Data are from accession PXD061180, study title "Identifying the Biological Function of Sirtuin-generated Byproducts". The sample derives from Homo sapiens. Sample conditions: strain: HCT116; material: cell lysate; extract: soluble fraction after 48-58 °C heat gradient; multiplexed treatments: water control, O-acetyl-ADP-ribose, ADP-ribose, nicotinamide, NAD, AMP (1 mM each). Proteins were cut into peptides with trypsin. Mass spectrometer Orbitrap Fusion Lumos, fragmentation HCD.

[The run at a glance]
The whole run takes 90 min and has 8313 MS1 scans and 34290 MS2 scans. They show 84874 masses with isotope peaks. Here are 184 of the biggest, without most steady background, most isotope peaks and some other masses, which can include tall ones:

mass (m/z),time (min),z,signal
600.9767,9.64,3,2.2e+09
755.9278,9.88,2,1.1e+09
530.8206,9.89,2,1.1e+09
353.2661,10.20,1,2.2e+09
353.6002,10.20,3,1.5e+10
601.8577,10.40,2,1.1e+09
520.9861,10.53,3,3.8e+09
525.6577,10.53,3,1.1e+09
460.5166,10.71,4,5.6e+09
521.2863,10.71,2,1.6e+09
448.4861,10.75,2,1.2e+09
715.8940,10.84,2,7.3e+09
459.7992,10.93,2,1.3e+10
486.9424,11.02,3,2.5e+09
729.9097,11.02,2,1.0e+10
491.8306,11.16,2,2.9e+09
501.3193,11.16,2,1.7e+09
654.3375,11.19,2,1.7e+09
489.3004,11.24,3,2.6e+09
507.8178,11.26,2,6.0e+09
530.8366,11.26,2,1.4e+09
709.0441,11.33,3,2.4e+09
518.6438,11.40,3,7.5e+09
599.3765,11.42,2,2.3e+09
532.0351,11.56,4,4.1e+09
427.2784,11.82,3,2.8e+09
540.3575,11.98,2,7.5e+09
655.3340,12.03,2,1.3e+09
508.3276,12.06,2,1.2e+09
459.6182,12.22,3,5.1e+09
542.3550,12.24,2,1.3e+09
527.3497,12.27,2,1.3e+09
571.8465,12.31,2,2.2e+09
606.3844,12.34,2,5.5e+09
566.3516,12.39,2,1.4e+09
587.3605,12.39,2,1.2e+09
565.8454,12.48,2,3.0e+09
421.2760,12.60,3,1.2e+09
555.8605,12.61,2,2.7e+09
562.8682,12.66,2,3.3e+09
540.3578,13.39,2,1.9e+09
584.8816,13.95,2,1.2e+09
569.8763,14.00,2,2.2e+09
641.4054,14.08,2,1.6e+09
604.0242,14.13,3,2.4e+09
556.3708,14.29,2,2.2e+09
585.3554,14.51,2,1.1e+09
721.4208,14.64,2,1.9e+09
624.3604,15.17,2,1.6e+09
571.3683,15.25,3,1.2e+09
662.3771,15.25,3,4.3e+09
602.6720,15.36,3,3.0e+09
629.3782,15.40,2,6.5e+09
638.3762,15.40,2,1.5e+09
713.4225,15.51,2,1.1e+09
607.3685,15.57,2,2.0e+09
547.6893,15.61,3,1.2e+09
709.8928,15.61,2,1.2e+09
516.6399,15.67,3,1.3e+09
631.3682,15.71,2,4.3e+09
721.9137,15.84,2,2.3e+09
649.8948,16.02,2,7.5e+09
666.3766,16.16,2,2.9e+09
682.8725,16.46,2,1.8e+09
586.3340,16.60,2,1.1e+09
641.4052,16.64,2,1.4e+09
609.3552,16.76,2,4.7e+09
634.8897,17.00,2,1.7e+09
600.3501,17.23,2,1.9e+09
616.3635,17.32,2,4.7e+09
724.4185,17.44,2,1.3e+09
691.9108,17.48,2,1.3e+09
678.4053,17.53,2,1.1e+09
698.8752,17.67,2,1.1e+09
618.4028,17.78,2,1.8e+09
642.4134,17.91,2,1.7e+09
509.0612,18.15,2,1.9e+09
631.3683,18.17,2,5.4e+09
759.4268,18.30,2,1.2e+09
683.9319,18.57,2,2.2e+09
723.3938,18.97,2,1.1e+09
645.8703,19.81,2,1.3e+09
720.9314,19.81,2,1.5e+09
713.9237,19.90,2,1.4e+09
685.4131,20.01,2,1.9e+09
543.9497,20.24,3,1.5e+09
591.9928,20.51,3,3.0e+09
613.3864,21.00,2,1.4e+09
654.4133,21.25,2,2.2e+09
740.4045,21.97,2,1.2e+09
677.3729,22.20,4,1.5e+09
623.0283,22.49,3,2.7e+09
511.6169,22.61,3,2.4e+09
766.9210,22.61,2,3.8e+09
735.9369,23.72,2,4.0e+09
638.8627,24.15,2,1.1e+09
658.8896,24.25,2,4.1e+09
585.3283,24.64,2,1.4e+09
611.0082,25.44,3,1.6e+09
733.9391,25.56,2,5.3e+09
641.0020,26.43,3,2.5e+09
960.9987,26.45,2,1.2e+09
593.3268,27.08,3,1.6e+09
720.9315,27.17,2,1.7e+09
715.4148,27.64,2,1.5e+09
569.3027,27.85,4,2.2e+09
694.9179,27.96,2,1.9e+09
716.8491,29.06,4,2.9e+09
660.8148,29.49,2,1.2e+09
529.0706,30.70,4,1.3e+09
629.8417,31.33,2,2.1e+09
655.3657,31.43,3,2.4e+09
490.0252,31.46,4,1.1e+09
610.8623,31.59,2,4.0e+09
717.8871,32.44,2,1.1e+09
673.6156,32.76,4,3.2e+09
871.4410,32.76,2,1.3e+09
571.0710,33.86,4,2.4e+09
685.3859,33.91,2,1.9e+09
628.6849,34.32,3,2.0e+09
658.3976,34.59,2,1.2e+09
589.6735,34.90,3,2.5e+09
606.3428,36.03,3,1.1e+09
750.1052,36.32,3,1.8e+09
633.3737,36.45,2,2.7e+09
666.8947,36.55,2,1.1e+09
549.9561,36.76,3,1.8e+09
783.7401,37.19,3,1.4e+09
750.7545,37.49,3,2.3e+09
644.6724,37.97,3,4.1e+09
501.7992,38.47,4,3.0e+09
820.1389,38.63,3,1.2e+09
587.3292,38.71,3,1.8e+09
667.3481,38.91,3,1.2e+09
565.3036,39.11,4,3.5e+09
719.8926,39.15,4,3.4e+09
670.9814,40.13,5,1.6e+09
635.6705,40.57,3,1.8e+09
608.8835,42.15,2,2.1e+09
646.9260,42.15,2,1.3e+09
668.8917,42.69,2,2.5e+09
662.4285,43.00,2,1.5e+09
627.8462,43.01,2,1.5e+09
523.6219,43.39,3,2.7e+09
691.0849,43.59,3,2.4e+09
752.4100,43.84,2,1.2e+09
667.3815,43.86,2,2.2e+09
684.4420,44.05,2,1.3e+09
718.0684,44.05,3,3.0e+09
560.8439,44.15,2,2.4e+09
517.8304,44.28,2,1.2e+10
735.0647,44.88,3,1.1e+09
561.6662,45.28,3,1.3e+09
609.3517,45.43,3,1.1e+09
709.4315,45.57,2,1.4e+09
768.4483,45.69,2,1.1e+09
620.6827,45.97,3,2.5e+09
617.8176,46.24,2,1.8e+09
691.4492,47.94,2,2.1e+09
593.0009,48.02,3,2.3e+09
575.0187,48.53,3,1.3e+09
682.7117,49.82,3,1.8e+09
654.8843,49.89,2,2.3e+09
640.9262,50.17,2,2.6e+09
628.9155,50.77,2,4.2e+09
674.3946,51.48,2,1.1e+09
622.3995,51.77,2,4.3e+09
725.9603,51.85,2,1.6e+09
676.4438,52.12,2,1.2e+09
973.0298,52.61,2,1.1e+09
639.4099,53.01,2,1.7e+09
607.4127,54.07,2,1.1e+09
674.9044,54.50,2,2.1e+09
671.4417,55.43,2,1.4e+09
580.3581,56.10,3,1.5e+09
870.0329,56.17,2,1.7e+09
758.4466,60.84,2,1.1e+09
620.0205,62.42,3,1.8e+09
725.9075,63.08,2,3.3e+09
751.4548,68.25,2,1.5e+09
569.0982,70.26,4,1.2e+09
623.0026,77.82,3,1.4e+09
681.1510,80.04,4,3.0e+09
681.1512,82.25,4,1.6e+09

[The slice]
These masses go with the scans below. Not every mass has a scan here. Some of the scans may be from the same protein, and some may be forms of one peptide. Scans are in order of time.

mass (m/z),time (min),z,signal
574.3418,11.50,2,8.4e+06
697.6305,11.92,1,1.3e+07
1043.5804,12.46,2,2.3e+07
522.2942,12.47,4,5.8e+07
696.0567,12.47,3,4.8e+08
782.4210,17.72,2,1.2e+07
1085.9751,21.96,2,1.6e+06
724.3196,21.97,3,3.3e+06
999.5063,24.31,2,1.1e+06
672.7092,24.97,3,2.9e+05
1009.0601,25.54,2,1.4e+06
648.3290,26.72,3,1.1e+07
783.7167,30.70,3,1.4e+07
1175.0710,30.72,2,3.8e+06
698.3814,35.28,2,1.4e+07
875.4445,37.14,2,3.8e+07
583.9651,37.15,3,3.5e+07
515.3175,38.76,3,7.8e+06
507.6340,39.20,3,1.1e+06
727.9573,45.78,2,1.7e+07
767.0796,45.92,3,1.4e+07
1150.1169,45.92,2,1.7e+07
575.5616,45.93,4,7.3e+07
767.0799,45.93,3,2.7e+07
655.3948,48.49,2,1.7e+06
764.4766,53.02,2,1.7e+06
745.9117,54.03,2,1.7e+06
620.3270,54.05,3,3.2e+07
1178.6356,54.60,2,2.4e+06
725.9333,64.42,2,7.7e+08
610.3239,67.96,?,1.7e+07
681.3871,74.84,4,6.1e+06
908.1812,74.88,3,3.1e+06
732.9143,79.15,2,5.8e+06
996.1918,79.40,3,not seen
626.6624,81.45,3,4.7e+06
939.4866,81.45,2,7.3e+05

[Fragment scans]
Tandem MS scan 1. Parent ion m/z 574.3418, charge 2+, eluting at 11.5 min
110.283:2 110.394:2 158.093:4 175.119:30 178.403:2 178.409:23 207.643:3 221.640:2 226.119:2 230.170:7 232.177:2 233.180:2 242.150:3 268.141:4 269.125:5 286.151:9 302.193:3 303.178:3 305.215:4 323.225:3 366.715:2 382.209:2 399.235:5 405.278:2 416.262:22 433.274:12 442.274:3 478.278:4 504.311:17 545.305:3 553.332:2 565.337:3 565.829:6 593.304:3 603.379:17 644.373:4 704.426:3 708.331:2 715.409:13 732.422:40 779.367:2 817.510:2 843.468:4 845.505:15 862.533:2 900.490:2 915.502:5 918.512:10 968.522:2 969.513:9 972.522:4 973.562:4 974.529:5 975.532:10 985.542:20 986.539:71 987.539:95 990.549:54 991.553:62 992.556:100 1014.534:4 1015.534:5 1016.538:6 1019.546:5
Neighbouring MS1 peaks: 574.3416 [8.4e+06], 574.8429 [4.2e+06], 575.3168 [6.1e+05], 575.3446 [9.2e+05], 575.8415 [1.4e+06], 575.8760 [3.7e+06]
Peak labels: 175.119 y1 +R | 303.178 y2 +Q | 416.262 y3 +L | 545.305 y4 +E | 644.373 y5 +V | 715.409 y6 +A | 433.274 b1 +[TMTpro]-Q | 504.311 b2 +A | 603.379 b3 +V | 732.422 b4 +E | 845.505 b5 +L | 973.562 b6 +Q | 158.093 y1-NH3 | 286.151 y2-NH3 | 399.235 y3-NH3 | 405.278 a1 | 704.426 a4 | 817.510 a5 | 565.337 p-H2O++ | 565.829 p-NH3++ | 305.215 tag ion
Ranked matches:
  [TMTpro]-QAVELQR | very high
From: WD repeat-containing protein 26 (WDR26, Q9H7D7)

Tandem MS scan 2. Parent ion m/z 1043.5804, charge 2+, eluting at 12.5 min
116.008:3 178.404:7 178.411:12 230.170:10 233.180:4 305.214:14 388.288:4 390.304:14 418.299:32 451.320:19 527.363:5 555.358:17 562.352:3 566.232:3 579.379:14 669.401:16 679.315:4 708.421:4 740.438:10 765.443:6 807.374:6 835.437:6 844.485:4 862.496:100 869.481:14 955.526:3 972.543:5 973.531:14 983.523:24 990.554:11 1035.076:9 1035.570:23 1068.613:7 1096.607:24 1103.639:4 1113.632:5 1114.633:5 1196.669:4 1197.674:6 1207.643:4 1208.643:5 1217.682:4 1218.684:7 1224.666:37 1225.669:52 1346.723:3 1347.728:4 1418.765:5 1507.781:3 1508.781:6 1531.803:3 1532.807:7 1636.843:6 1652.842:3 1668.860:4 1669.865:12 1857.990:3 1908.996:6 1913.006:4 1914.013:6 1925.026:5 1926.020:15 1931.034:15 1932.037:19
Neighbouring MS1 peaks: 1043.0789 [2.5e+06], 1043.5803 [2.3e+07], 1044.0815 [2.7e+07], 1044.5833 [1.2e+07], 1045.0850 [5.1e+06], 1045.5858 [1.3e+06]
Peak labels: 451.320 y1 +K[TMTpro] | 579.379 y2 +Q | 708.421 y3 +E | 765.443 y4 +G | 862.496 y5 +P | 990.554 y6 +Q | 1103.639 y7 +I | 1217.682 y8 +N | 1346.723 y9 +E | 1531.803 y11 +NA | 1668.860 y12 +H | 418.299 b1 +[TMTpro]-I | 555.358 b2 +H | 669.401 b3 +N | 740.438 b4 +A | 869.481 b5 +E | 983.523 b6 +N | 1096.607 b7 +I | 1224.666 b8 +Q | 1507.781 b11 +PGE | 562.352 y2-NH3 | 844.485 y5-H2O | 972.543 y6-H2O | 973.531 y6-NH3 | 1207.643 b8-NH3 | 390.304 a1 | 527.363 a2 | 955.526 a6 | 1068.613 a7 | 1196.669 a8 | 1035.076 p-NH3++ | 305.214 tag ion | 1035.570 p-NH3++ 13C | 1197.674 a8 13C | 1208.643 b8-NH3 13C | 1225.669 b8 13C | 1347.728 y9 13C
Ranked matches:
  [TMTpro]-IHNAENIQPGEQK[TMTpro] | very high
From: Eukaryotic translation initiation factor 4 gamma 1 (EIF4G1, Q04637)

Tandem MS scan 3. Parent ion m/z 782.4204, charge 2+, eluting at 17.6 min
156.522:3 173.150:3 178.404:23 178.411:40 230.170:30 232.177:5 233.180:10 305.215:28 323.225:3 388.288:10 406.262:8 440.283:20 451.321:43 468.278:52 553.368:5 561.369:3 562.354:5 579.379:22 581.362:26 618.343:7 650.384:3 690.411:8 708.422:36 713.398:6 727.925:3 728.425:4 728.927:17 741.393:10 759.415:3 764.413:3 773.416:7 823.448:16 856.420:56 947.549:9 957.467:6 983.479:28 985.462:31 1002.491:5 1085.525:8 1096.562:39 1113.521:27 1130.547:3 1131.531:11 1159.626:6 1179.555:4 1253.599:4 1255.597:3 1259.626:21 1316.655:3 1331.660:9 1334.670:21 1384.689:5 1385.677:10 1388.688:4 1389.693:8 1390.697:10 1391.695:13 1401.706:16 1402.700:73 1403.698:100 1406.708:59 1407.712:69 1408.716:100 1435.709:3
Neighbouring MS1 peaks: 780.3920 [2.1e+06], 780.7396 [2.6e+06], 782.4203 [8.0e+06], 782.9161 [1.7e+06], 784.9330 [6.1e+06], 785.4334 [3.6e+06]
Peak labels: 451.321 y1 +K[TMTpro] | 579.379 y2 +Q | 708.422 y3 +E | 823.448 y4 +D | 983.479 y5 +C[Carbamidomethyl] | 1096.562 y6 +L | 468.278 b1 +[TMTpro]-Y | 581.362 b2 +L | 741.393 b3 +C[Carbamidomethyl] | 856.420 b4 +D | 985.462 b5 +E | 1113.521 b6 +Q | 561.369 y2-H2O | 562.354 y2-NH3 | 690.411 y3-H2O | 440.283 a1 | 553.368 a2 | 713.398 a3 | 957.467 a5 | 1085.525 a6 | 773.416 p-H2O++ | 305.215 tag ion
Ranked matches:
  [TMTpro]-YLC[Carbamidomethyl]DEQK[TMTpro] | very high
From: Eukaryotic translation initiation factor 4 gamma 1 (EIF4G1, Q04637)

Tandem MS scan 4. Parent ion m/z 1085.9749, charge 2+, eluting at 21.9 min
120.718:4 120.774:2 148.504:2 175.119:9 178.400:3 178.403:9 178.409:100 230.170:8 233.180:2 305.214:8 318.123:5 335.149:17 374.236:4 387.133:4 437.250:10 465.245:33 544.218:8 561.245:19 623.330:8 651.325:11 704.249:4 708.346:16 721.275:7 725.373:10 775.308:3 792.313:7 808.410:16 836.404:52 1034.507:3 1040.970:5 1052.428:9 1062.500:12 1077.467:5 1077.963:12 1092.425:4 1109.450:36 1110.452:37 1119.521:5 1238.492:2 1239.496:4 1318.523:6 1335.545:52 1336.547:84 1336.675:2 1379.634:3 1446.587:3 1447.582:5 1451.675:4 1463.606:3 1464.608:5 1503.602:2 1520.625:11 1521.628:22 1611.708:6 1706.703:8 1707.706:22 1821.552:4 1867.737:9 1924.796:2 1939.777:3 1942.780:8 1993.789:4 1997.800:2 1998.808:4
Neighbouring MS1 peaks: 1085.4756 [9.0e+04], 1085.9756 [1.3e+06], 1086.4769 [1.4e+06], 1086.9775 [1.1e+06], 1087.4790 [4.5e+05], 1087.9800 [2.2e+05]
Peak labels: 175.119 y1 +R | 335.149 y2 +C[Carbamidomethyl] | 561.245 y4 +PE | 721.275 y5 +C[Carbamidomethyl] | 792.313 y6 +A | 1052.428 y8 +PY | 1109.450 y9 +G | 1238.492 y10 +E | 1335.545 y11 +P | 1463.606 y12 +Q | 1520.625 y13 +G | 1706.703 y14 +W | 465.245 b1 +[TMTpro]-C[Carbamidomethyl] | 651.325 b2 +W | 708.346 b3 +G | 836.404 b4 +Q | 1062.500 b6 +PE | 1119.521 b7 +G | 1379.634 b9 +PY | 318.123 y2-NH3 | 544.218 y4-NH3 | 704.249 y5-NH3 | 1092.425 y9-NH3 | 1318.523 y11-NH3 | 1446.587 y12-NH3 | 1503.602 y13-NH3 | 437.250 a1 | 623.330 a2 | 808.410 a4 | 1034.507 a6 | 1077.467 p-NH3++ | 387.133 int. C[Carbamidomethyl]PE | 305.214 tag ion | 1077.963 p-NH3++ 13C | 1110.452 y9 13C | 1336.547 y11 13C | 1447.582 y12-NH3 13C
Ranked matches:
  [TMTpro]-C[Carbamidomethyl]WGQPEGPYAC[Carbamidomethyl]PEC[Carbamidomethyl]R | very high
From: E3 ubiquitin-protein ligase TRIM11 (TRIM11, Q96F44)

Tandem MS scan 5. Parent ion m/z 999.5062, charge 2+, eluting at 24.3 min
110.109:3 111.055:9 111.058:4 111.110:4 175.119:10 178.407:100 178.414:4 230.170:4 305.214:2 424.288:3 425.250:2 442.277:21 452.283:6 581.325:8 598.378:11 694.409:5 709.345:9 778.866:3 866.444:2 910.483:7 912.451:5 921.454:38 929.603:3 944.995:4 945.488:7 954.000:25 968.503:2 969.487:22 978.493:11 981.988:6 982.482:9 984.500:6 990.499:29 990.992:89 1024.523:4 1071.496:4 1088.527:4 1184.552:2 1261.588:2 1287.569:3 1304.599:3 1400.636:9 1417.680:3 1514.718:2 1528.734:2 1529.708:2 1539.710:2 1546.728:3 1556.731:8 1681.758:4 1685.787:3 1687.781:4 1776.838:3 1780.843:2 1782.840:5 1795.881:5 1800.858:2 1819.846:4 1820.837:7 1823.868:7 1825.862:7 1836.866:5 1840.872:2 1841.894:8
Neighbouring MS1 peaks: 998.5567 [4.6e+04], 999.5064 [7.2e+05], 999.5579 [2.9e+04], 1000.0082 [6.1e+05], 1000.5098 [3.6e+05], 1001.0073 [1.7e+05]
Peak labels: 175.119 y1 +R | 442.277 y4 +PGL | 598.378 y5 +R | 1088.527 y9 | 1304.599 y11 +SE | 1417.680 y12 +L | 709.345 y12++ | 1546.728 y13 +E | 452.283 b1 +[TMTpro]-F | 581.325 b2 +E | 694.409 b3 +L | 910.483 b5 +SE | 1024.523 b6 +N | 1184.552 b7 +C[Carbamidomethyl] | 1400.636 b9 +SE | 1556.731 b10 +R | 778.866 b10++ | 912.451 b13++ +PGL | 425.250 y4-NH3 | 1071.496 y9-NH3 | 1287.569 y11-NH3 | 1529.708 y13-NH3 | 1539.710 b10-NH3 | 424.288 a1 | 1528.734 a10 | 990.499 p-H2O++ | 990.992 p-NH3++ | 305.214 tag ion
Ranked matches:
  [TMTpro]-FELSENC[Carbamidomethyl]SERPGLR | very high
From: Dynactin subunit 1 (DCTN1, Q14203)

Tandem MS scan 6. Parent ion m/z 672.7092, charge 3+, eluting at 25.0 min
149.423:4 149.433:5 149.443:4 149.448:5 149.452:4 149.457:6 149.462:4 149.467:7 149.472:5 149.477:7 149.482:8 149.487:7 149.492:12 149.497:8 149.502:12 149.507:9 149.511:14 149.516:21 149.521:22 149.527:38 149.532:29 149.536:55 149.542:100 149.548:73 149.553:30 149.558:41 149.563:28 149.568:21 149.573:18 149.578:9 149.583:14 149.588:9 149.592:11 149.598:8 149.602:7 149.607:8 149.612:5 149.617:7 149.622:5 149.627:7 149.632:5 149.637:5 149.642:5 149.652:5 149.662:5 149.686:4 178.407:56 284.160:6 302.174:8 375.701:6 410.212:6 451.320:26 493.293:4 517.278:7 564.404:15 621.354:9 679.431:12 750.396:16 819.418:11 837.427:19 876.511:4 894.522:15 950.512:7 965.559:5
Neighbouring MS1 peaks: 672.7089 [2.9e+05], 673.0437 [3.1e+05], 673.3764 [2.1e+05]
Peak labels: 451.320 y1 +K[TMTpro] | 564.404 y2 +L | 679.431 y3 +D | 894.522 y6 +GGT | 965.559 y7 +A | 493.293 b2 +[TMTpro]-ST | 621.354 b3 +Q | 750.396 b4 +E | 837.427 b5 +S | 950.512 b6 +L | 876.511 y6-H2O | 819.418 b5-H2O
Ranked matches:
  [TMTpro]-STQESLTAGGTDLK[TMTpro] | very high
From: Leucine-rich repeat-containing protein 41 (LRRC41, Q15345)

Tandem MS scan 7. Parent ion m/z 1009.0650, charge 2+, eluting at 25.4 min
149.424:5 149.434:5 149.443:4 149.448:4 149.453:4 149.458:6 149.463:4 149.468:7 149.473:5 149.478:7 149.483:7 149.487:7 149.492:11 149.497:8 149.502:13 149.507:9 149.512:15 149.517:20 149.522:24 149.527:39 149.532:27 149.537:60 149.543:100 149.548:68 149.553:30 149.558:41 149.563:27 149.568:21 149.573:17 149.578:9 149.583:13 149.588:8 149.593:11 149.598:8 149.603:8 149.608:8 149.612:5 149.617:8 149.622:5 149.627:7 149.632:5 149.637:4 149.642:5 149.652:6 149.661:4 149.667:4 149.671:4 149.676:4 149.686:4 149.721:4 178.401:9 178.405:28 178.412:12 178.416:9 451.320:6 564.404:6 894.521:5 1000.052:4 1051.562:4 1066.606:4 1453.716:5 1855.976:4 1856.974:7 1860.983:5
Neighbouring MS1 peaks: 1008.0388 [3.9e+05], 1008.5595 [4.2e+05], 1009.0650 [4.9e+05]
Peak labels: 451.320 y1 +K[TMTpro] | 564.404 y2 +L | 894.521 y6 | 1066.606 y8 +TA | 1051.562 b7 | 1000.052 p-NH3++
Ranked matches:
  [TMTpro]-STQESLTAGGTDLK[TMTpro] isolated at M+1 | very low
From: Leucine-rich repeat-containing protein 41 (LRRC41, Q15345), if the peptide is right

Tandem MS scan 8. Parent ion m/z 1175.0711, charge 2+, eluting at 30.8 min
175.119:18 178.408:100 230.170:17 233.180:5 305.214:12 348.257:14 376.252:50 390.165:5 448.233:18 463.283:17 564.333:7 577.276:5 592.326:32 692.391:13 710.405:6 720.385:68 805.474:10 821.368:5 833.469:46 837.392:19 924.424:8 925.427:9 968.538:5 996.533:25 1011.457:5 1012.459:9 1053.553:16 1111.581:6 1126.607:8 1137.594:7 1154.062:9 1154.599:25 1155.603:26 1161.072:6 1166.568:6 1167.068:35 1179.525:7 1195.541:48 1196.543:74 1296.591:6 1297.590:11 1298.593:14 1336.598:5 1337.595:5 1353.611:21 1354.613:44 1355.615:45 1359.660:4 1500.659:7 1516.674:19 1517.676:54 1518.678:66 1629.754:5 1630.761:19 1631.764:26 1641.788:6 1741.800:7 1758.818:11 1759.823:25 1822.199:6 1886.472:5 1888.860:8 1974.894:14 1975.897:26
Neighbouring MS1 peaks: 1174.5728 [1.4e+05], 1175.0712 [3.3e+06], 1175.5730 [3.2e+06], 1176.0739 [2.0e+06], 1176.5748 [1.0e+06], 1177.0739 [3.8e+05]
Peak labels: 175.119 y1 +R | 448.233 y3 +C[Carbamidomethyl]L | 577.276 y4 +E | 837.392 y6 +PY | 924.424 y7 +S | 1011.457 y8 +S | 1195.541 y10 +PS | 1296.591 y11 +T | 1353.611 y12 +G | 1516.674 y13 +Y | 1629.754 y14 +I | 376.252 b1 +[TMTpro]-A | 463.283 b2 +S | 592.326 b3 +E | 720.385 b4 +Q | 833.469 b5 +I | 996.533 b6 +Y | 1053.553 b7 +G | 1154.599 b8 +T | 348.257 a1 | 564.333 a3 | 692.391 a4 | 805.474 a5 | 968.538 a6 | 1126.607 a8 | 1166.568 p-NH3++ | 390.165 int. PYE | 305.214 tag ion | 925.427 y7 13C | 1155.603 b8 13C
Ranked matches:
  [TMTpro]-ASEQIYGTPSSSPYEC[Carbamidomethyl]LR | very high
From: Dynactin subunit 1 (DCTN1, Q14203)

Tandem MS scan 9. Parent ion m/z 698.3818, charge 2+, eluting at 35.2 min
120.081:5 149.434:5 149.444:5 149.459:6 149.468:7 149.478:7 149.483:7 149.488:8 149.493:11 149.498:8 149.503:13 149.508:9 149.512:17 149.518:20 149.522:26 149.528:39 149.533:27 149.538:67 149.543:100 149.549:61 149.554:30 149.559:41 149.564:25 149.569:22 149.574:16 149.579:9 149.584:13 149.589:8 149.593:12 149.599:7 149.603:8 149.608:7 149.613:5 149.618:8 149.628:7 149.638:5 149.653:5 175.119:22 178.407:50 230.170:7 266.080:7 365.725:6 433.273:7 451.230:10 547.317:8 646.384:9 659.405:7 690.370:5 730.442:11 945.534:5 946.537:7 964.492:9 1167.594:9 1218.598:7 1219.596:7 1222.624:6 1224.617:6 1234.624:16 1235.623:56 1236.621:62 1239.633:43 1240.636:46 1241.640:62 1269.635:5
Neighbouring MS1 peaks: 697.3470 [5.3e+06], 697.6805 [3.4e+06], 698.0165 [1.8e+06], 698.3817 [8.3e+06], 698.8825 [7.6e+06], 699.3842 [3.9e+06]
Peak labels: 175.119 y1 +R | 451.230 y3 +FE | 433.273 b1 +[TMTpro]-Q | 547.317 b2 +N | 646.384 b3 +V | 945.534 b6 +LGE | 120.081 imm(F)
Ranked matches:
  [TMTpro]-QNVLGEFER | high
From: E3 ubiquitin-protein ligase TRIM11 (TRIM11, Q96F44)

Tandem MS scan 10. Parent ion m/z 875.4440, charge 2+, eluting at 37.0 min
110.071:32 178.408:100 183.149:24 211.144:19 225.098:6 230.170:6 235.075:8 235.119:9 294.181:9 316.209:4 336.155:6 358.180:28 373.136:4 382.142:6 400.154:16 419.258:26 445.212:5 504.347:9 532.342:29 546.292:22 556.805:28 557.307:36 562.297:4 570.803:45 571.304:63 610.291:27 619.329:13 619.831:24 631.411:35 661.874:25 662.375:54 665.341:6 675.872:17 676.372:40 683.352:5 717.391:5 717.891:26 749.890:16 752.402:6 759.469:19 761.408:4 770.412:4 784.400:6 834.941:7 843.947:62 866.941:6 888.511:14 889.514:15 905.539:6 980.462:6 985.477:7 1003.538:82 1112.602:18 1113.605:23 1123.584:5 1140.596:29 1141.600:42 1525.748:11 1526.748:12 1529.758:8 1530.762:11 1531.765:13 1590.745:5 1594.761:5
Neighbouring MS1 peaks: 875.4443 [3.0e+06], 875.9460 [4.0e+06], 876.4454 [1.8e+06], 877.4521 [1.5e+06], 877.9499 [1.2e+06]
Peak labels: 400.154 y3 +M[Oxidation]SF | 610.291 y5 +PI | 419.258 b1 +[TMTpro]-N | 532.342 b2 +I | 631.411 b3 +V | 759.469 b4 +Q | 888.511 b5 +E | 1003.538 b6 +D | 1140.596 b7 +H | 570.803 b7++ | 619.329 b8++ +P | 675.872 b9++ +I | 336.155 y3-CH4SO | 382.142 y3-H2O | 546.292 y5-CH4SO | 683.352 y6-CH4SO | 504.347 a2 | 1112.602 a7 | 358.180 int. PIM[Oxidation] | 373.136 int. QED | 445.212 int. PIM[Oxidation]S | 110.071 imm(H) | 571.304 b7++ 13C | 889.514 b5 13C | 1113.605 a7 13C
Ranked matches:
  [TMTpro]-NIVQEDHPIM[Oxidation]SF | very high
From: WD repeat-containing protein 26 (WDR26, Q9H7D7)

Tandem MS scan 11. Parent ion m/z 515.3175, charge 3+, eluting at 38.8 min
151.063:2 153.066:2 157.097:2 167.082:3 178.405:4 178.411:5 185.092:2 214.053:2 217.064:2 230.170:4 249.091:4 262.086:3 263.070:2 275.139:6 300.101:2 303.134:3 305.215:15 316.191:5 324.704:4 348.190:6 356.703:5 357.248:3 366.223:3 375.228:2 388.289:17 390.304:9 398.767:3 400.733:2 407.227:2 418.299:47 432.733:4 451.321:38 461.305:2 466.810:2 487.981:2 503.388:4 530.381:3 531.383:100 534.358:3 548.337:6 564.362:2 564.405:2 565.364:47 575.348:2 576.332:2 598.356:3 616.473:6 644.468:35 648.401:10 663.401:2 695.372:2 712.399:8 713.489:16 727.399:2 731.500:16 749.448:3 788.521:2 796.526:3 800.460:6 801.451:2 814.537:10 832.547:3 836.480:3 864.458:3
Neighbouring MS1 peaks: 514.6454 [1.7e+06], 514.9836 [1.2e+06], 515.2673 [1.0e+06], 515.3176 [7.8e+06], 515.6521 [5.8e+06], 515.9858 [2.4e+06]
Peak labels: 451.321 y1 +K[TMTpro] | 565.364 y2 +N | 712.399 y3 +M[Oxidation] | 356.703 y3++ | 407.227 y4++ +T | 418.299 b1 +[TMTpro]-I | 531.383 b2 +L | 644.468 b3 +I | 731.500 b4 +S | 832.547 b5 +T | 548.337 y2-NH3 | 648.401 y3-CH4SO | 695.372 y3-NH3 | 324.704 y3-CH4SO++ | 348.190 y3-NH3++ | 749.448 y4-CH4SO | 375.228 y4-CH4SO++ | 836.480 y5-CH4SO | 713.489 b4-H2O | 814.537 b5-H2O | 390.304 a1 | 503.388 a2 | 616.473 a3 | 249.091 int. TM[Oxidation] | 262.086 int. M[Oxidation]N | 305.215 tag ion
Ranked matches:
  [TMTpro]-ILISTM[Oxidation]NK[TMTpro] | very high
From: Dynactin subunit 1 (DCTN1, Q14203)

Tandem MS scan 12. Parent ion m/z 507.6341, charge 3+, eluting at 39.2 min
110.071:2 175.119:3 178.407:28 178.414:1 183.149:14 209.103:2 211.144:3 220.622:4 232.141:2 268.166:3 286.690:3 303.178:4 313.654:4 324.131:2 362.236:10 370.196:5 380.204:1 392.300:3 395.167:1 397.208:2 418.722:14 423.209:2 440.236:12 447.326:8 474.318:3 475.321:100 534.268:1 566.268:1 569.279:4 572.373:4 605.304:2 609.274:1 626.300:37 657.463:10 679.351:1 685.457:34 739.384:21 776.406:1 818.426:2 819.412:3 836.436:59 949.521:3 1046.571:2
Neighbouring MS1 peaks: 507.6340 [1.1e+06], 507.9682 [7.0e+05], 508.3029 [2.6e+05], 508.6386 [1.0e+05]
Peak labels: 175.119 y1 +R | 232.141 y2 +G | 303.178 y3 +A | 440.236 y4 +H | 220.622 y4++ | 569.279 y5 +E | 626.300 y6 +G | 313.654 y6++ | 739.384 y7 +L | 370.196 y7++ | 836.436 y8 +P | 418.722 y8++ | 949.521 y9 +L | 1046.571 y10 +P | 362.236 b1 +[TMTpro]-G | 475.321 b2 +L | 572.373 b3 +P | 685.457 b4 +L | 423.209 y4-NH3 | 609.274 y6-NH3 | 818.426 y8-H2O | 819.412 y8-NH3 | 447.326 a2 | 657.463 a4 | 183.149 int. LP-CO | 209.103 int. HA | 211.144 int. LP | 268.166 int. PLG | 324.131 int. GEH | 395.167 int. GEHA | 397.208 int. PLGE | 534.268 int. PLGEH | 605.304 int. PLGEHA | 110.071 imm(H)
Ranked matches:
  [TMTpro]-GLPLPLGEHAGR | very high
From: Enhancer of mRNA-decapping protein 3 (EDC3, Q96F86)

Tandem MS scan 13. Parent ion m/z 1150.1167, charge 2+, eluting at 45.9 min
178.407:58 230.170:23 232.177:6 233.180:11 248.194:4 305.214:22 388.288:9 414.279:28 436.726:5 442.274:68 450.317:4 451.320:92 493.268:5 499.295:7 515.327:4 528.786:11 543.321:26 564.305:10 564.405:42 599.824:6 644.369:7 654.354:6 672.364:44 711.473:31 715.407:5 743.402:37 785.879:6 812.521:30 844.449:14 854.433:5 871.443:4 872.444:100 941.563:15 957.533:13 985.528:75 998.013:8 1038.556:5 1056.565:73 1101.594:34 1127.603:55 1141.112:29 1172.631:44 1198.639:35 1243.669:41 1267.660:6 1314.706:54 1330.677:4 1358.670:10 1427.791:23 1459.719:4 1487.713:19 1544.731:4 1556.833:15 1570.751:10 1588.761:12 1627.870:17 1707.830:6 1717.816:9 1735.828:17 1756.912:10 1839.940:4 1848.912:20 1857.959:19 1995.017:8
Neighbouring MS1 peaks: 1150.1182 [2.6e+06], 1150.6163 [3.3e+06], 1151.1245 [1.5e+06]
Peak labels: 451.320 y1 +K[TMTpro] | 564.405 y2 +L | 711.473 y3 +F | 812.521 y4 +T | 941.563 y5 +E | 1101.594 y6 +C[Carbamidomethyl] | 1172.631 y7 +A | 1243.669 y8 +A | 1314.706 y9 +A | 1427.791 y10 +I | 1556.833 y11 +E | 1627.870 y12 +A | 1756.912 y13 +E | 1857.959 y14 +T | 442.274 b1 +[TMTpro]-H | 543.321 b2 +T | 672.364 b3 +E | 743.402 b4 +A | 872.444 b5 +E | 985.528 b6 +I | 1056.565 b7 +A | 528.786 b7++ | 1127.603 b8 +A | 564.305 b8++ | 1198.639 b9 +A | 599.824 b9++ | 1358.670 b10 +C[Carbamidomethyl] | 1487.713 b11 +E | 1588.761 b12 +T | 1735.828 b13 +F | 1848.912 b14 +L | 1839.940 y14-H2O | 654.354 b3-H2O | 854.433 b5-H2O | 1038.556 b7-H2O | 1570.751 b12-H2O | 785.879 b12-H2O++ | 1717.816 b13-H2O | 414.279 a1 | 515.327 a2 | 644.369 a3 | 715.407 a4 | 844.449 a5 | 957.533 a6 | 1330.677 a10 | 1459.719 a11 | 1707.830 a13 | 1141.112 p-H2O++ | 305.214 tag ion
Ranked matches:
  [TMTpro]-HTEAEIAAAC[Carbamidomethyl]ETFLK[TMTpro] | very high
From: Alpha-ketoglutarate-dependent dioxygenase FTO (FTO, Q9C0B1)

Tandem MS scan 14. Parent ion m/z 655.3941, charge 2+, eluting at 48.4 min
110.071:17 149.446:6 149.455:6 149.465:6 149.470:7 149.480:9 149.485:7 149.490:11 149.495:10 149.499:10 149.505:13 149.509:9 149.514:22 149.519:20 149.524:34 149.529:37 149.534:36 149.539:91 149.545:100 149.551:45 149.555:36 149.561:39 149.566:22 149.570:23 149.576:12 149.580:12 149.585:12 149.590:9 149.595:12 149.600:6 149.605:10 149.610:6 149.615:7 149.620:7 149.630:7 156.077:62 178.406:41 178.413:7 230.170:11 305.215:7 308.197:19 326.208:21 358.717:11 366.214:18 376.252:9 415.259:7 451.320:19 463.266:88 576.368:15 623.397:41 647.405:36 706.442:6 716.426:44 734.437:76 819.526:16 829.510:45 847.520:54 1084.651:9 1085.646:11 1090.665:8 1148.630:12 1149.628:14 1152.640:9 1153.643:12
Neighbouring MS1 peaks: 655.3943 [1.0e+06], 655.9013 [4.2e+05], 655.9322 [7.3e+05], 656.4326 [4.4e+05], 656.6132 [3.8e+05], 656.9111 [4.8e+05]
Peak labels: 156.077 y1 +H | 366.214 y3 +PL | 463.266 y4 +P | 376.252 b1 +[TMTpro]-A | 576.368 b3 +SL | 647.405 b4 +A | 734.437 b5 +S | 847.520 b6 +L | 716.426 b5-H2O | 829.510 b6-H2O | 706.442 a5 | 819.526 a6 | 308.197 int. LPP | 110.071 imm(H) | 305.215 tag ion
Ranked matches:
  [TMTpro]-ASLASLPPLH | very high
From: Dynactin subunit 1 (DCTN1, Q14203)

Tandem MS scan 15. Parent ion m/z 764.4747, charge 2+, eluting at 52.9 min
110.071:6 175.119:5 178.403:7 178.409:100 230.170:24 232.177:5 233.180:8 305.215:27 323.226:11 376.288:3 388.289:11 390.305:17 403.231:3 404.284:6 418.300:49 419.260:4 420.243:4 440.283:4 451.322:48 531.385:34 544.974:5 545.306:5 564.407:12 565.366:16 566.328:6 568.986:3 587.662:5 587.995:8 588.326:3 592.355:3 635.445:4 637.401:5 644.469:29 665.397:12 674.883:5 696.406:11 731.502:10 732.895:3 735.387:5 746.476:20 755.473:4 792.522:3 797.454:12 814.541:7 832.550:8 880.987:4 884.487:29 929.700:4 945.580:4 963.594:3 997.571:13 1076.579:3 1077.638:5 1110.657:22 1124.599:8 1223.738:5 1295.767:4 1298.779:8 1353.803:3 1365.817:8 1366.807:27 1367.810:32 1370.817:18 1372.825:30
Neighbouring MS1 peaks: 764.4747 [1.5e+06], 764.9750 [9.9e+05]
Compared with scan 11, this peptide measures about 16.00 Da lighter. Shared peaks include that scan's b1, b2, b3, b4, b5, y1 and y2. Moved by the same mass: that scan's y3 to 696.406.
Peak labels: 451.322 y1 +K[TMTpro] | 565.366 y2 +N | 696.406 y3 +M | 797.454 y4 +T | 884.487 y5 +S | 997.571 y6 +I | 1110.657 y7 +L | 418.300 b1 +[TMTpro]-I | 531.385 b2 +L | 644.469 b3 +I | 731.502 b4 +S | 832.550 b5 +T | 963.594 b6 +M | 1077.638 b7 +N | 814.541 b5-H2O | 945.580 b6-H2O | 390.305 a1 | 755.473 p-H2O++ | 305.215 tag ion
Ranked matches:
  [TMTpro]-ILISTMNK[TMTpro] | very high
From: Dynactin subunit 1 (DCTN1, Q14203)

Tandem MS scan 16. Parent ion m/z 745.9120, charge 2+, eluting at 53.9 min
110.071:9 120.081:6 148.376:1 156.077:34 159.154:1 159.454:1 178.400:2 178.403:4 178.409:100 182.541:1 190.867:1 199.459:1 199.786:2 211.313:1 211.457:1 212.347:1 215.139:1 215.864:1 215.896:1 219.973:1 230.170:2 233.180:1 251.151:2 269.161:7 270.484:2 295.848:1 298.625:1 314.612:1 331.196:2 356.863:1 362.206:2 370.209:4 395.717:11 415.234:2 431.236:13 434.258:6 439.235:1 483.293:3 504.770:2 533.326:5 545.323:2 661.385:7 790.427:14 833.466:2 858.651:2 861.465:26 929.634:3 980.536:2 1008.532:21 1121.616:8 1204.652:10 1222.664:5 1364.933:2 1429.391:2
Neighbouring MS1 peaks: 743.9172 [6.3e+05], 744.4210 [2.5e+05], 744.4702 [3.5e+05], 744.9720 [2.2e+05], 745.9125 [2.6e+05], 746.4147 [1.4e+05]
Peak labels: 156.077 y1 +H | 269.161 y2 +L | 370.209 y3 +T | 483.293 y4 +L | 434.258 b1 +[TMTpro]-E | 533.326 b2 +V | 661.385 b3 +Q | 790.427 b4 +E | 861.465 b5 +A | 1008.532 b6 +F | 1121.616 b7 +L | 1222.664 b8 +T | 251.151 y2-H2O | 1204.652 b8-H2O | 833.466 a5 | 980.536 a6 | 215.139 int. LT | 362.206 int. FLT | 110.071 imm(H) | 120.081 imm(F)
Ranked matches:
  [TMTpro]-EVQEAFLTLH | very high
From: Alpha-ketoglutarate-dependent dioxygenase FTO (FTO, Q9C0B1)

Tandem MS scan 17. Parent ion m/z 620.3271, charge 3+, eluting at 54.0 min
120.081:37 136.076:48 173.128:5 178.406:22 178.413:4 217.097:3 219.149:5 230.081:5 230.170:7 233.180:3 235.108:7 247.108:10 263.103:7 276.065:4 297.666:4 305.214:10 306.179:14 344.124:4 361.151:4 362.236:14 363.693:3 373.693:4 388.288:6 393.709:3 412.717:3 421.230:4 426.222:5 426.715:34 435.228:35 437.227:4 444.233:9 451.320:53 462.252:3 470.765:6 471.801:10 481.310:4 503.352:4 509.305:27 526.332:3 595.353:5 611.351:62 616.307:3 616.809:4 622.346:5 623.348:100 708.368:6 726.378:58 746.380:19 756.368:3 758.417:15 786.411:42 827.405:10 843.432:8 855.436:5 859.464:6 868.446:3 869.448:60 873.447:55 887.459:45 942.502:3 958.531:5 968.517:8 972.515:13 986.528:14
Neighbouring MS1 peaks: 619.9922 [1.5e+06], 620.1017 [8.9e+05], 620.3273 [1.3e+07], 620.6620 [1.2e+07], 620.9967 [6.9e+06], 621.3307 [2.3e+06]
Peak labels: 451.320 y1 +K[TMTpro] | 611.351 y2 +C[Carbamidomethyl] | 306.179 y2++ | 726.378 y3 +D | 363.693 y3++ | 873.447 y4 +F | 437.227 y4++ | 972.515 y5 +V | 362.236 b1 +[TMTpro]-G | 509.305 b2 +F | 623.348 b3 +N | 786.411 b4 +Y | 887.459 b5 +T | 986.528 b6 +V | 297.666 y2-NH3++ | 708.368 y3-H2O | 855.436 y4-H2O | 869.448 b5-H2O | 968.517 b6-H2O | 481.310 a2 | 595.353 a3 | 758.417 a4 | 859.464 a5 | 958.531 a6 | 235.108 int. FD-CO | 263.103 int. FD | 276.065 int. DC[Carbamidomethyl] | 120.081 imm(F) | 136.076 imm(Y) | 305.214 tag ion
Ranked matches:
  [TMTpro]-GFNYTVFDC[Carbamidomethyl]K[TMTpro] | very high
From: Dynein axonemal assembly factor 10 (DNAAF10, Q96MX6)

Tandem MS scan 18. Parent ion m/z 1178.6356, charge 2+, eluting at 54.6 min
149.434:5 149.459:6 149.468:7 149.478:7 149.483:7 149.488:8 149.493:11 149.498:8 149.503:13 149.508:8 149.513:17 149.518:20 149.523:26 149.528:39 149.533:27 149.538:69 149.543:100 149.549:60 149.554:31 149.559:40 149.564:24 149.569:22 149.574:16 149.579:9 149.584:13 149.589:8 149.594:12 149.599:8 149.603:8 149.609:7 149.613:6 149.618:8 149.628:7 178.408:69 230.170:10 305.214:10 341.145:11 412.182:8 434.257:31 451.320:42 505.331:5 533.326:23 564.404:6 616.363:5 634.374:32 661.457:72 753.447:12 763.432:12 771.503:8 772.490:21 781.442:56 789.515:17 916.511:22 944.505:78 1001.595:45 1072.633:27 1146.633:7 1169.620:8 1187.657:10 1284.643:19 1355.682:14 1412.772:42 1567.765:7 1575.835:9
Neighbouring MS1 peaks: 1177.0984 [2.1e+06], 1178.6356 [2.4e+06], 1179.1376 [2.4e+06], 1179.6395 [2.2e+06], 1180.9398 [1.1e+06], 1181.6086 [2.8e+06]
Peak labels: 451.320 y1 +K[TMTpro] | 564.404 y2 +L | 661.457 y3 +P | 789.515 y4 +Q | 1001.595 y6 +PD | 1072.633 y7 +A | 1187.657 y8 +D | 1412.772 y10 +PQ | 1575.835 y11 +Y | 434.257 b1 +[TMTpro]-E | 533.326 b2 +V | 634.374 b3 +T | 781.442 b4 +F | 944.505 b5 +Y | 1169.620 b7 +PQ | 1284.643 b8 +D | 1355.682 b9 +A | 1567.765 b11 +PD | 771.503 y4-H2O | 772.490 y4-NH3 | 616.363 b3-H2O | 763.432 b4-H2O | 505.331 a2 | 753.447 a4 | 916.511 a5 | 341.145 int. PQD | 412.182 int. PQDA | 305.214 tag ion
Ranked matches:
  [TMTpro]-EVTFYPQDAPDQPLK[TMTpro] | very high
From: Glutathione-specific gamma-glutamylcyclotransferase 1 (CHAC1, Q9BUX1)

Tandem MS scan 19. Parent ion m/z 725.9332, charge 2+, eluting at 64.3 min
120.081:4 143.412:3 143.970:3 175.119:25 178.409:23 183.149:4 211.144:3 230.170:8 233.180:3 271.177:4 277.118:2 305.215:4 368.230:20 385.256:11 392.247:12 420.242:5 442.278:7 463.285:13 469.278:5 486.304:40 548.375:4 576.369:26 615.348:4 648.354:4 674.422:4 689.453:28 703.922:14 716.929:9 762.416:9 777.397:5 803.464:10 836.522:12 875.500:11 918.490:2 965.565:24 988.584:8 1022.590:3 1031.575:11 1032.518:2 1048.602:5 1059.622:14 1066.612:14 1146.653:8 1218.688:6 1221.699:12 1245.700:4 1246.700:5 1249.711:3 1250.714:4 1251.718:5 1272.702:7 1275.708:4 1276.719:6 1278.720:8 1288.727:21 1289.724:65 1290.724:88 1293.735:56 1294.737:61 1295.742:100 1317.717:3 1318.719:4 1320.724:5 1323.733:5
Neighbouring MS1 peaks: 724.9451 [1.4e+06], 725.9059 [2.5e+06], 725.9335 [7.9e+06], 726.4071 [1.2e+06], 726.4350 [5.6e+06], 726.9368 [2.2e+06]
Peak labels: 175.119 y1 +R | 385.256 y3 +PL | 486.304 y4 +T | 615.348 y5 +E | 762.416 y6 +F | 875.500 y7 +I | 988.584 y8 +I | 1059.622 y9 +A | 392.247 b1 +[TMTpro]-S | 463.285 b2 +A | 576.369 b3 +I | 689.453 b4 +I | 836.522 b5 +F | 965.565 b6 +E | 1066.612 b7 +T | 271.177 y2-NH3 | 368.230 y3-NH3 | 469.278 y4-NH3 | 1048.602 b7-H2O | 548.375 a3 | 716.929 p-H2O++ | 120.081 imm(F) | 305.215 tag ion
Ranked matches:
  [TMTpro]-SAIIFETPLR | very high
From: Eukaryotic translation initiation factor 4 gamma 1 (EIF4G1, Q04637)

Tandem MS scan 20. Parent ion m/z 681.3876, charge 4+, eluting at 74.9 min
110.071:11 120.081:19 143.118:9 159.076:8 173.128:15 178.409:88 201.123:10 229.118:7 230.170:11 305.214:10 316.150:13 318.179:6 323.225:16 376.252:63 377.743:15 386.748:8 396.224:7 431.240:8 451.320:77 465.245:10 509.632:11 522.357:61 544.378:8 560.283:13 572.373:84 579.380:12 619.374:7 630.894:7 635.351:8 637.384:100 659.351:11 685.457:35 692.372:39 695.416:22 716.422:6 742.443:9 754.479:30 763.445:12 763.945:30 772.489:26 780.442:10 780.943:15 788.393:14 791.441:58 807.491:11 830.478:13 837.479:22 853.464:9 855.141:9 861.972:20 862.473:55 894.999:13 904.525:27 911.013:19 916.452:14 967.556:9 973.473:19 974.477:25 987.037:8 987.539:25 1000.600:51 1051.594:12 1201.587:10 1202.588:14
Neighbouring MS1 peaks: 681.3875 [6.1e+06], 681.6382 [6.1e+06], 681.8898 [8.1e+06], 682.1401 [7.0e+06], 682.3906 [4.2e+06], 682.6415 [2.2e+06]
Peak labels: 451.320 y1 +K[TMTpro] | 522.357 y2 +A | 637.384 y3 +D | 807.491 y5 +GI | 861.972 y13++ | 376.252 b1 +[TMTpro]-A | 572.373 b3 +PV | 685.457 b4 +L | 772.489 b5 +S | 1000.600 b7 +ID | 780.442 b12++ | 987.037 b16++ | 619.374 y3-H2O | 853.464 y13-NH3++ | 754.479 b5-H2O | 544.378 a3 | 173.128 int. LS-CO | 201.123 int. LS | 229.118 int. ID | 316.150 int. SID | 431.240 int. PPVH | 465.245 int. VHEV | 560.283 int. PPVHE | 659.351 int. PPVHEV | 110.071 imm(H) | 305.214 tag ion | 780.943 b12++ 13C
Ranked matches:
  [TMTpro]-APVLSIDPPVHEVEQGIDAK[TMTpro] | very high
From: Enhancer of mRNA-decapping protein 3 (EDC3, Q96F86)

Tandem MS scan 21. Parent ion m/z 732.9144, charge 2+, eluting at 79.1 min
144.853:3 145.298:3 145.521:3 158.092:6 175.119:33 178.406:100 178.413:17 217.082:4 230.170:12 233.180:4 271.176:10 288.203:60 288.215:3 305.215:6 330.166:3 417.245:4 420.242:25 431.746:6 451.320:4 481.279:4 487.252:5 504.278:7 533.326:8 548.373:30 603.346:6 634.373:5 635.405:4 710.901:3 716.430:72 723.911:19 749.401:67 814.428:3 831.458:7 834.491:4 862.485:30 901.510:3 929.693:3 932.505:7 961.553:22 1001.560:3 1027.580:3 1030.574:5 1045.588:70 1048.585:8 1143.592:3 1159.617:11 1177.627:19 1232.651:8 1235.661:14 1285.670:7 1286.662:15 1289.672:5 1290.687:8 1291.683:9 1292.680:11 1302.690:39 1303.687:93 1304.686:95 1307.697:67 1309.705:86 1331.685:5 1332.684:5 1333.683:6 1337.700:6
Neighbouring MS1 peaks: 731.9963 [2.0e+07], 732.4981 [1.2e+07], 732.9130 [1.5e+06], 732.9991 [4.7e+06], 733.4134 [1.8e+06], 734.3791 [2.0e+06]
Peak labels: 175.119 y1 +R | 288.203 y2 +L | 417.245 y3 +E | 504.278 y4 +S | 603.346 y5 +V | 716.430 y6 +I | 831.458 y7 +D | 932.505 y8 +T | 1045.588 y9 +L | 420.242 b1 +[TMTpro]-D | 533.326 b2 +L | 634.373 b3 +T | 749.401 b4 +D | 862.485 b5 +I | 961.553 b6 +V | 1048.585 b7 +S | 1177.627 b8 +E | 158.092 y1-NH3 | 271.176 y2-NH3 | 487.252 y4-NH3 | 814.428 y7-NH3 | 1027.580 y9-H2O | 1030.574 b7-H2O | 1159.617 b8-H2O | 834.491 a5 | 723.911 p-H2O++ | 217.082 int. TD | 330.166 int. LTD | 305.215 tag ion
Ranked matches:
  [TMTpro]-DLTDIVSELR | very high
From: Alpha-ketoglutarate-dependent dioxygenase FTO (FTO, Q9C0B1)

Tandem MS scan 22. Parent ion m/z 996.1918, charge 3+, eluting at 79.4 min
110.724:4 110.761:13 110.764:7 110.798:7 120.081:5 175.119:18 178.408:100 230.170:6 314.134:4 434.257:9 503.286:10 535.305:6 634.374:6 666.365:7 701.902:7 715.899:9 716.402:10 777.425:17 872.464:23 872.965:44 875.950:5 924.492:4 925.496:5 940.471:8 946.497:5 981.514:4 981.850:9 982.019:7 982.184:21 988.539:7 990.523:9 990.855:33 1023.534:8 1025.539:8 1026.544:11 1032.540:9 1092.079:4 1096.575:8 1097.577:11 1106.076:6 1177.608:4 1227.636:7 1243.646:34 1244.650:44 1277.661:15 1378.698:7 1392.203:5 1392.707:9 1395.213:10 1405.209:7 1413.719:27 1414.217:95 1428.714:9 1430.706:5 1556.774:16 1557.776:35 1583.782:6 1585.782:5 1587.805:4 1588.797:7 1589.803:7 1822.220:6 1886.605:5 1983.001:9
Peak labels: 175.119 y1 +R | 777.425 y7 | 924.492 y8 +F | 1025.539 y9 +T | 1096.575 y10 +A | 1243.646 y11 +F | 1556.774 y14 +PTD | 434.257 b1 +[TMTpro]-E | 535.305 b2 +T | 634.374 b3 +V | 503.286 b6++ +SQR | 666.365 b10++ | 715.899 b11++ +V | 872.464 b14++ +PTD | 981.514 b16++ +FA | 988.539 b6-NH3 | 1023.534 b17-NH3++ | 990.523 p-NH3+++ | 314.134 int. PTD | 120.081 imm(F) | 716.402 b11++ 13C | 872.965 b14++ 13C | 982.019 b16++ 13C | 1026.544 y9 13C | 1244.650 y11 13C
Ranked matches:
  [TMTpro]-ETVSQRPGATVPTDFATFPSSAFLR | very high
From: Dynactin subunit 1 (DCTN1, Q14203)

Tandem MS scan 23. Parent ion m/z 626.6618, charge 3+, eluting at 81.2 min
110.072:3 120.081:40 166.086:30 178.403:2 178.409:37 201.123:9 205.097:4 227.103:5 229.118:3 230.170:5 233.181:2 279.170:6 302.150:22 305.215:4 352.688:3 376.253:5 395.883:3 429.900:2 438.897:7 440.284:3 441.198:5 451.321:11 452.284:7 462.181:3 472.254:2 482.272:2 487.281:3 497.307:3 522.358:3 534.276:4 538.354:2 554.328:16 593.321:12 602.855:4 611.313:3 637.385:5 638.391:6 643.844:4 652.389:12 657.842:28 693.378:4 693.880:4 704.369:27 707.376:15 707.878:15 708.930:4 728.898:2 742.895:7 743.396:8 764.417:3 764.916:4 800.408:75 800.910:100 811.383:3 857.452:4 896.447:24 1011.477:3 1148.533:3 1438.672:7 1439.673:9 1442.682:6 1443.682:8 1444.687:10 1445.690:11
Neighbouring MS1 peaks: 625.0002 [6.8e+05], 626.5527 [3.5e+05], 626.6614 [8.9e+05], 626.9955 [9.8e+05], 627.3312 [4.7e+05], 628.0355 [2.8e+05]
Peak labels: 166.086 y1 +F | 279.170 y2 +L | 452.284 b1 +[TMTpro]-F | 704.369 b3 +HD | 352.688 b3++ | 487.281 b5++ +LR | 593.321 b7++ +PD | 657.842 b8++ +E | 707.376 b9++ +V | 742.895 b10++ +A | 800.408 b11++ +D | 441.198 int. PDEV | 482.272 int. DLRP | 110.072 imm(H) | 120.081 imm(F) | 305.215 tag ion | 707.878 b9++ 13C | 743.396 b10++ 13C | 800.910 b11++ 13C
Ranked matches:
  [TMTpro]-FHDLRPDEVADLF | very high
From: Bis(5'-adenosyl)-triphosphatase (FHIT, P49789)

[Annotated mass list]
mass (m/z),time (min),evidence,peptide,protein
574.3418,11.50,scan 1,[TMTpro]-QAVELQR,WDR26
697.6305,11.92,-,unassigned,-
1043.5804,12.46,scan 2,[TMTpro]-IHNAENIQPGEQK[TMTpro],EIF4G1
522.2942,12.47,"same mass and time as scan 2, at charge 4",[TMTpro]-IHNAENIQPGEQK[TMTpro],EIF4G1
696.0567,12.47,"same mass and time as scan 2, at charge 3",[TMTpro]-IHNAENIQPGEQK[TMTpro],EIF4G1
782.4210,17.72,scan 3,[TMTpro]-YLC[Carbamidomethyl]DEQK[TMTpro],EIF4G1
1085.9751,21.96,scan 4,[TMTpro]-C[Carbamidomethyl]WGQPEGPYAC[Carbamidomethyl]PEC[Carbamidomethyl]R,TRIM11
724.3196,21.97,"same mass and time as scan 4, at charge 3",[TMTpro]-C[Carbamidomethyl]WGQPEGPYAC[Carbamidomethyl]PEC[Carbamidomethyl]R,TRIM11
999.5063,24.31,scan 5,[TMTpro]-FELSENC[Carbamidomethyl]SERPGLR,DCTN1
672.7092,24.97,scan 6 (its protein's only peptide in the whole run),[TMTpro]-STQESLTAGGTDLK[TMTpro],LRRC41 (rests on one peptide)
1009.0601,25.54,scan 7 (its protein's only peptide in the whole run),[TMTpro]-STQESLTAGGTDLK[TMTpro] isolated at M+1 (only a guess),"LRRC41, if the peptide is right (rests on one peptide)"
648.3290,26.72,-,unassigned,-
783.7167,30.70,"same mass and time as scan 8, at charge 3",[TMTpro]-ASEQIYGTPSSSPYEC[Carbamidomethyl]LR,DCTN1
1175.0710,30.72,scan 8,[TMTpro]-ASEQIYGTPSSSPYEC[Carbamidomethyl]LR,DCTN1
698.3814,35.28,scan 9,[TMTpro]-QNVLGEFER,TRIM11
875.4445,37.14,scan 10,[TMTpro]-NIVQEDHPIM[Oxidation]SF,WDR26
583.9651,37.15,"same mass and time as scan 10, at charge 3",[TMTpro]-NIVQEDHPIM[Oxidation]SF,WDR26
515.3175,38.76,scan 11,[TMTpro]-ILISTM[Oxidation]NK[TMTpro],DCTN1
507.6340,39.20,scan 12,[TMTpro]-GLPLPLGEHAGR,EDC3
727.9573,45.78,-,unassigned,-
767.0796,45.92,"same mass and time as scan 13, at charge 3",[TMTpro]-HTEAEIAAAC[Carbamidomethyl]ETFLK[TMTpro],FTO
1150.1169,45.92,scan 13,[TMTpro]-HTEAEIAAAC[Carbamidomethyl]ETFLK[TMTpro],FTO
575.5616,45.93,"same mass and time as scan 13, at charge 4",[TMTpro]-HTEAEIAAAC[Carbamidomethyl]ETFLK[TMTpro],FTO
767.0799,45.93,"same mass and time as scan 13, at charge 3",[TMTpro]-HTEAEIAAAC[Carbamidomethyl]ETFLK[TMTpro],FTO
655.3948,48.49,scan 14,[TMTpro]-ASLASLPPLH,DCTN1
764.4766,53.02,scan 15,[TMTpro]-ILISTMNK[TMTpro],DCTN1
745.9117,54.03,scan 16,[TMTpro]-EVQEAFLTLH,FTO
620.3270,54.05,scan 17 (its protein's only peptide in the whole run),[TMTpro]-GFNYTVFDC[Carbamidomethyl]K[TMTpro],DNAAF10 (rests on one peptide)
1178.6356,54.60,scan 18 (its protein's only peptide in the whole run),[TMTpro]-EVTFYPQDAPDQPLK[TMTpro],CHAC1 (rests on one peptide)
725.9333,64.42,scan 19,[TMTpro]-SAIIFETPLR,EIF4G1
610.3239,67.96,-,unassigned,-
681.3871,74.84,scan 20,[TMTpro]-APVLSIDPPVHEVEQGIDAK[TMTpro],EDC3
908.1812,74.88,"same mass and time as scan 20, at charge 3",[TMTpro]-APVLSIDPPVHEVEQGIDAK[TMTpro],EDC3
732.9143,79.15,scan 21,[TMTpro]-DLTDIVSELR,FTO
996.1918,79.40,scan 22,[TMTpro]-ETVSQRPGATVPTDFATFPSSAFLR,DCTN1
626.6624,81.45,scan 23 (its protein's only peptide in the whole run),[TMTpro]-FHDLRPDEVADLF,FHIT (rests on one peptide)
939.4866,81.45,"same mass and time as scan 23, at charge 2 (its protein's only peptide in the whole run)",[TMTpro]-FHDLRPDEVADLF,FHIT (rests on one peptide)

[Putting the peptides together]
- Scans 1 and 10: 2 peptides of WD repeat-containing protein 26 (WDR26, Q9H7D7). These scans cover residues 307-313 and 521-532 of its 661 residues.
- Scans 2, 3 and 19: 3 peptides of Eukaryotic translation initiation factor 4 gamma 1 (EIF4G1, Q04637). These scans cover residues 581-593, 1489-1498 and 1514-1520 of its 1599 residues.
- Scans 4 and 9: 2 peptides of E3 ubiquitin-protein ligase TRIM11 (TRIM11, Q96F44). These scans cover residues 43-57 and 176-184 of its 468 residues.
- Scans 5, 8, 11, 14, 15 and 22: 5 peptides of Dynactin subunit 1 (DCTN1, Q14203). These scans cover residues 630-643, 873-890, 895-902, 1121-1130 and 1209-1233 of its 1278 residues.
- Scans 12 and 20: 2 peptides of Enhancer of mRNA-decapping protein 3 (EDC3, Q96F86). These scans cover residues 437-456 and 462-473 of its 508 residues.
- Scans 13, 16 and 21: 3 peptides of Alpha-ketoglutarate-dependent dioxygenase FTO (FTO, Q9C0B1). These scans cover residues 64-73, 127-141 and 488-497 of its 505 residues.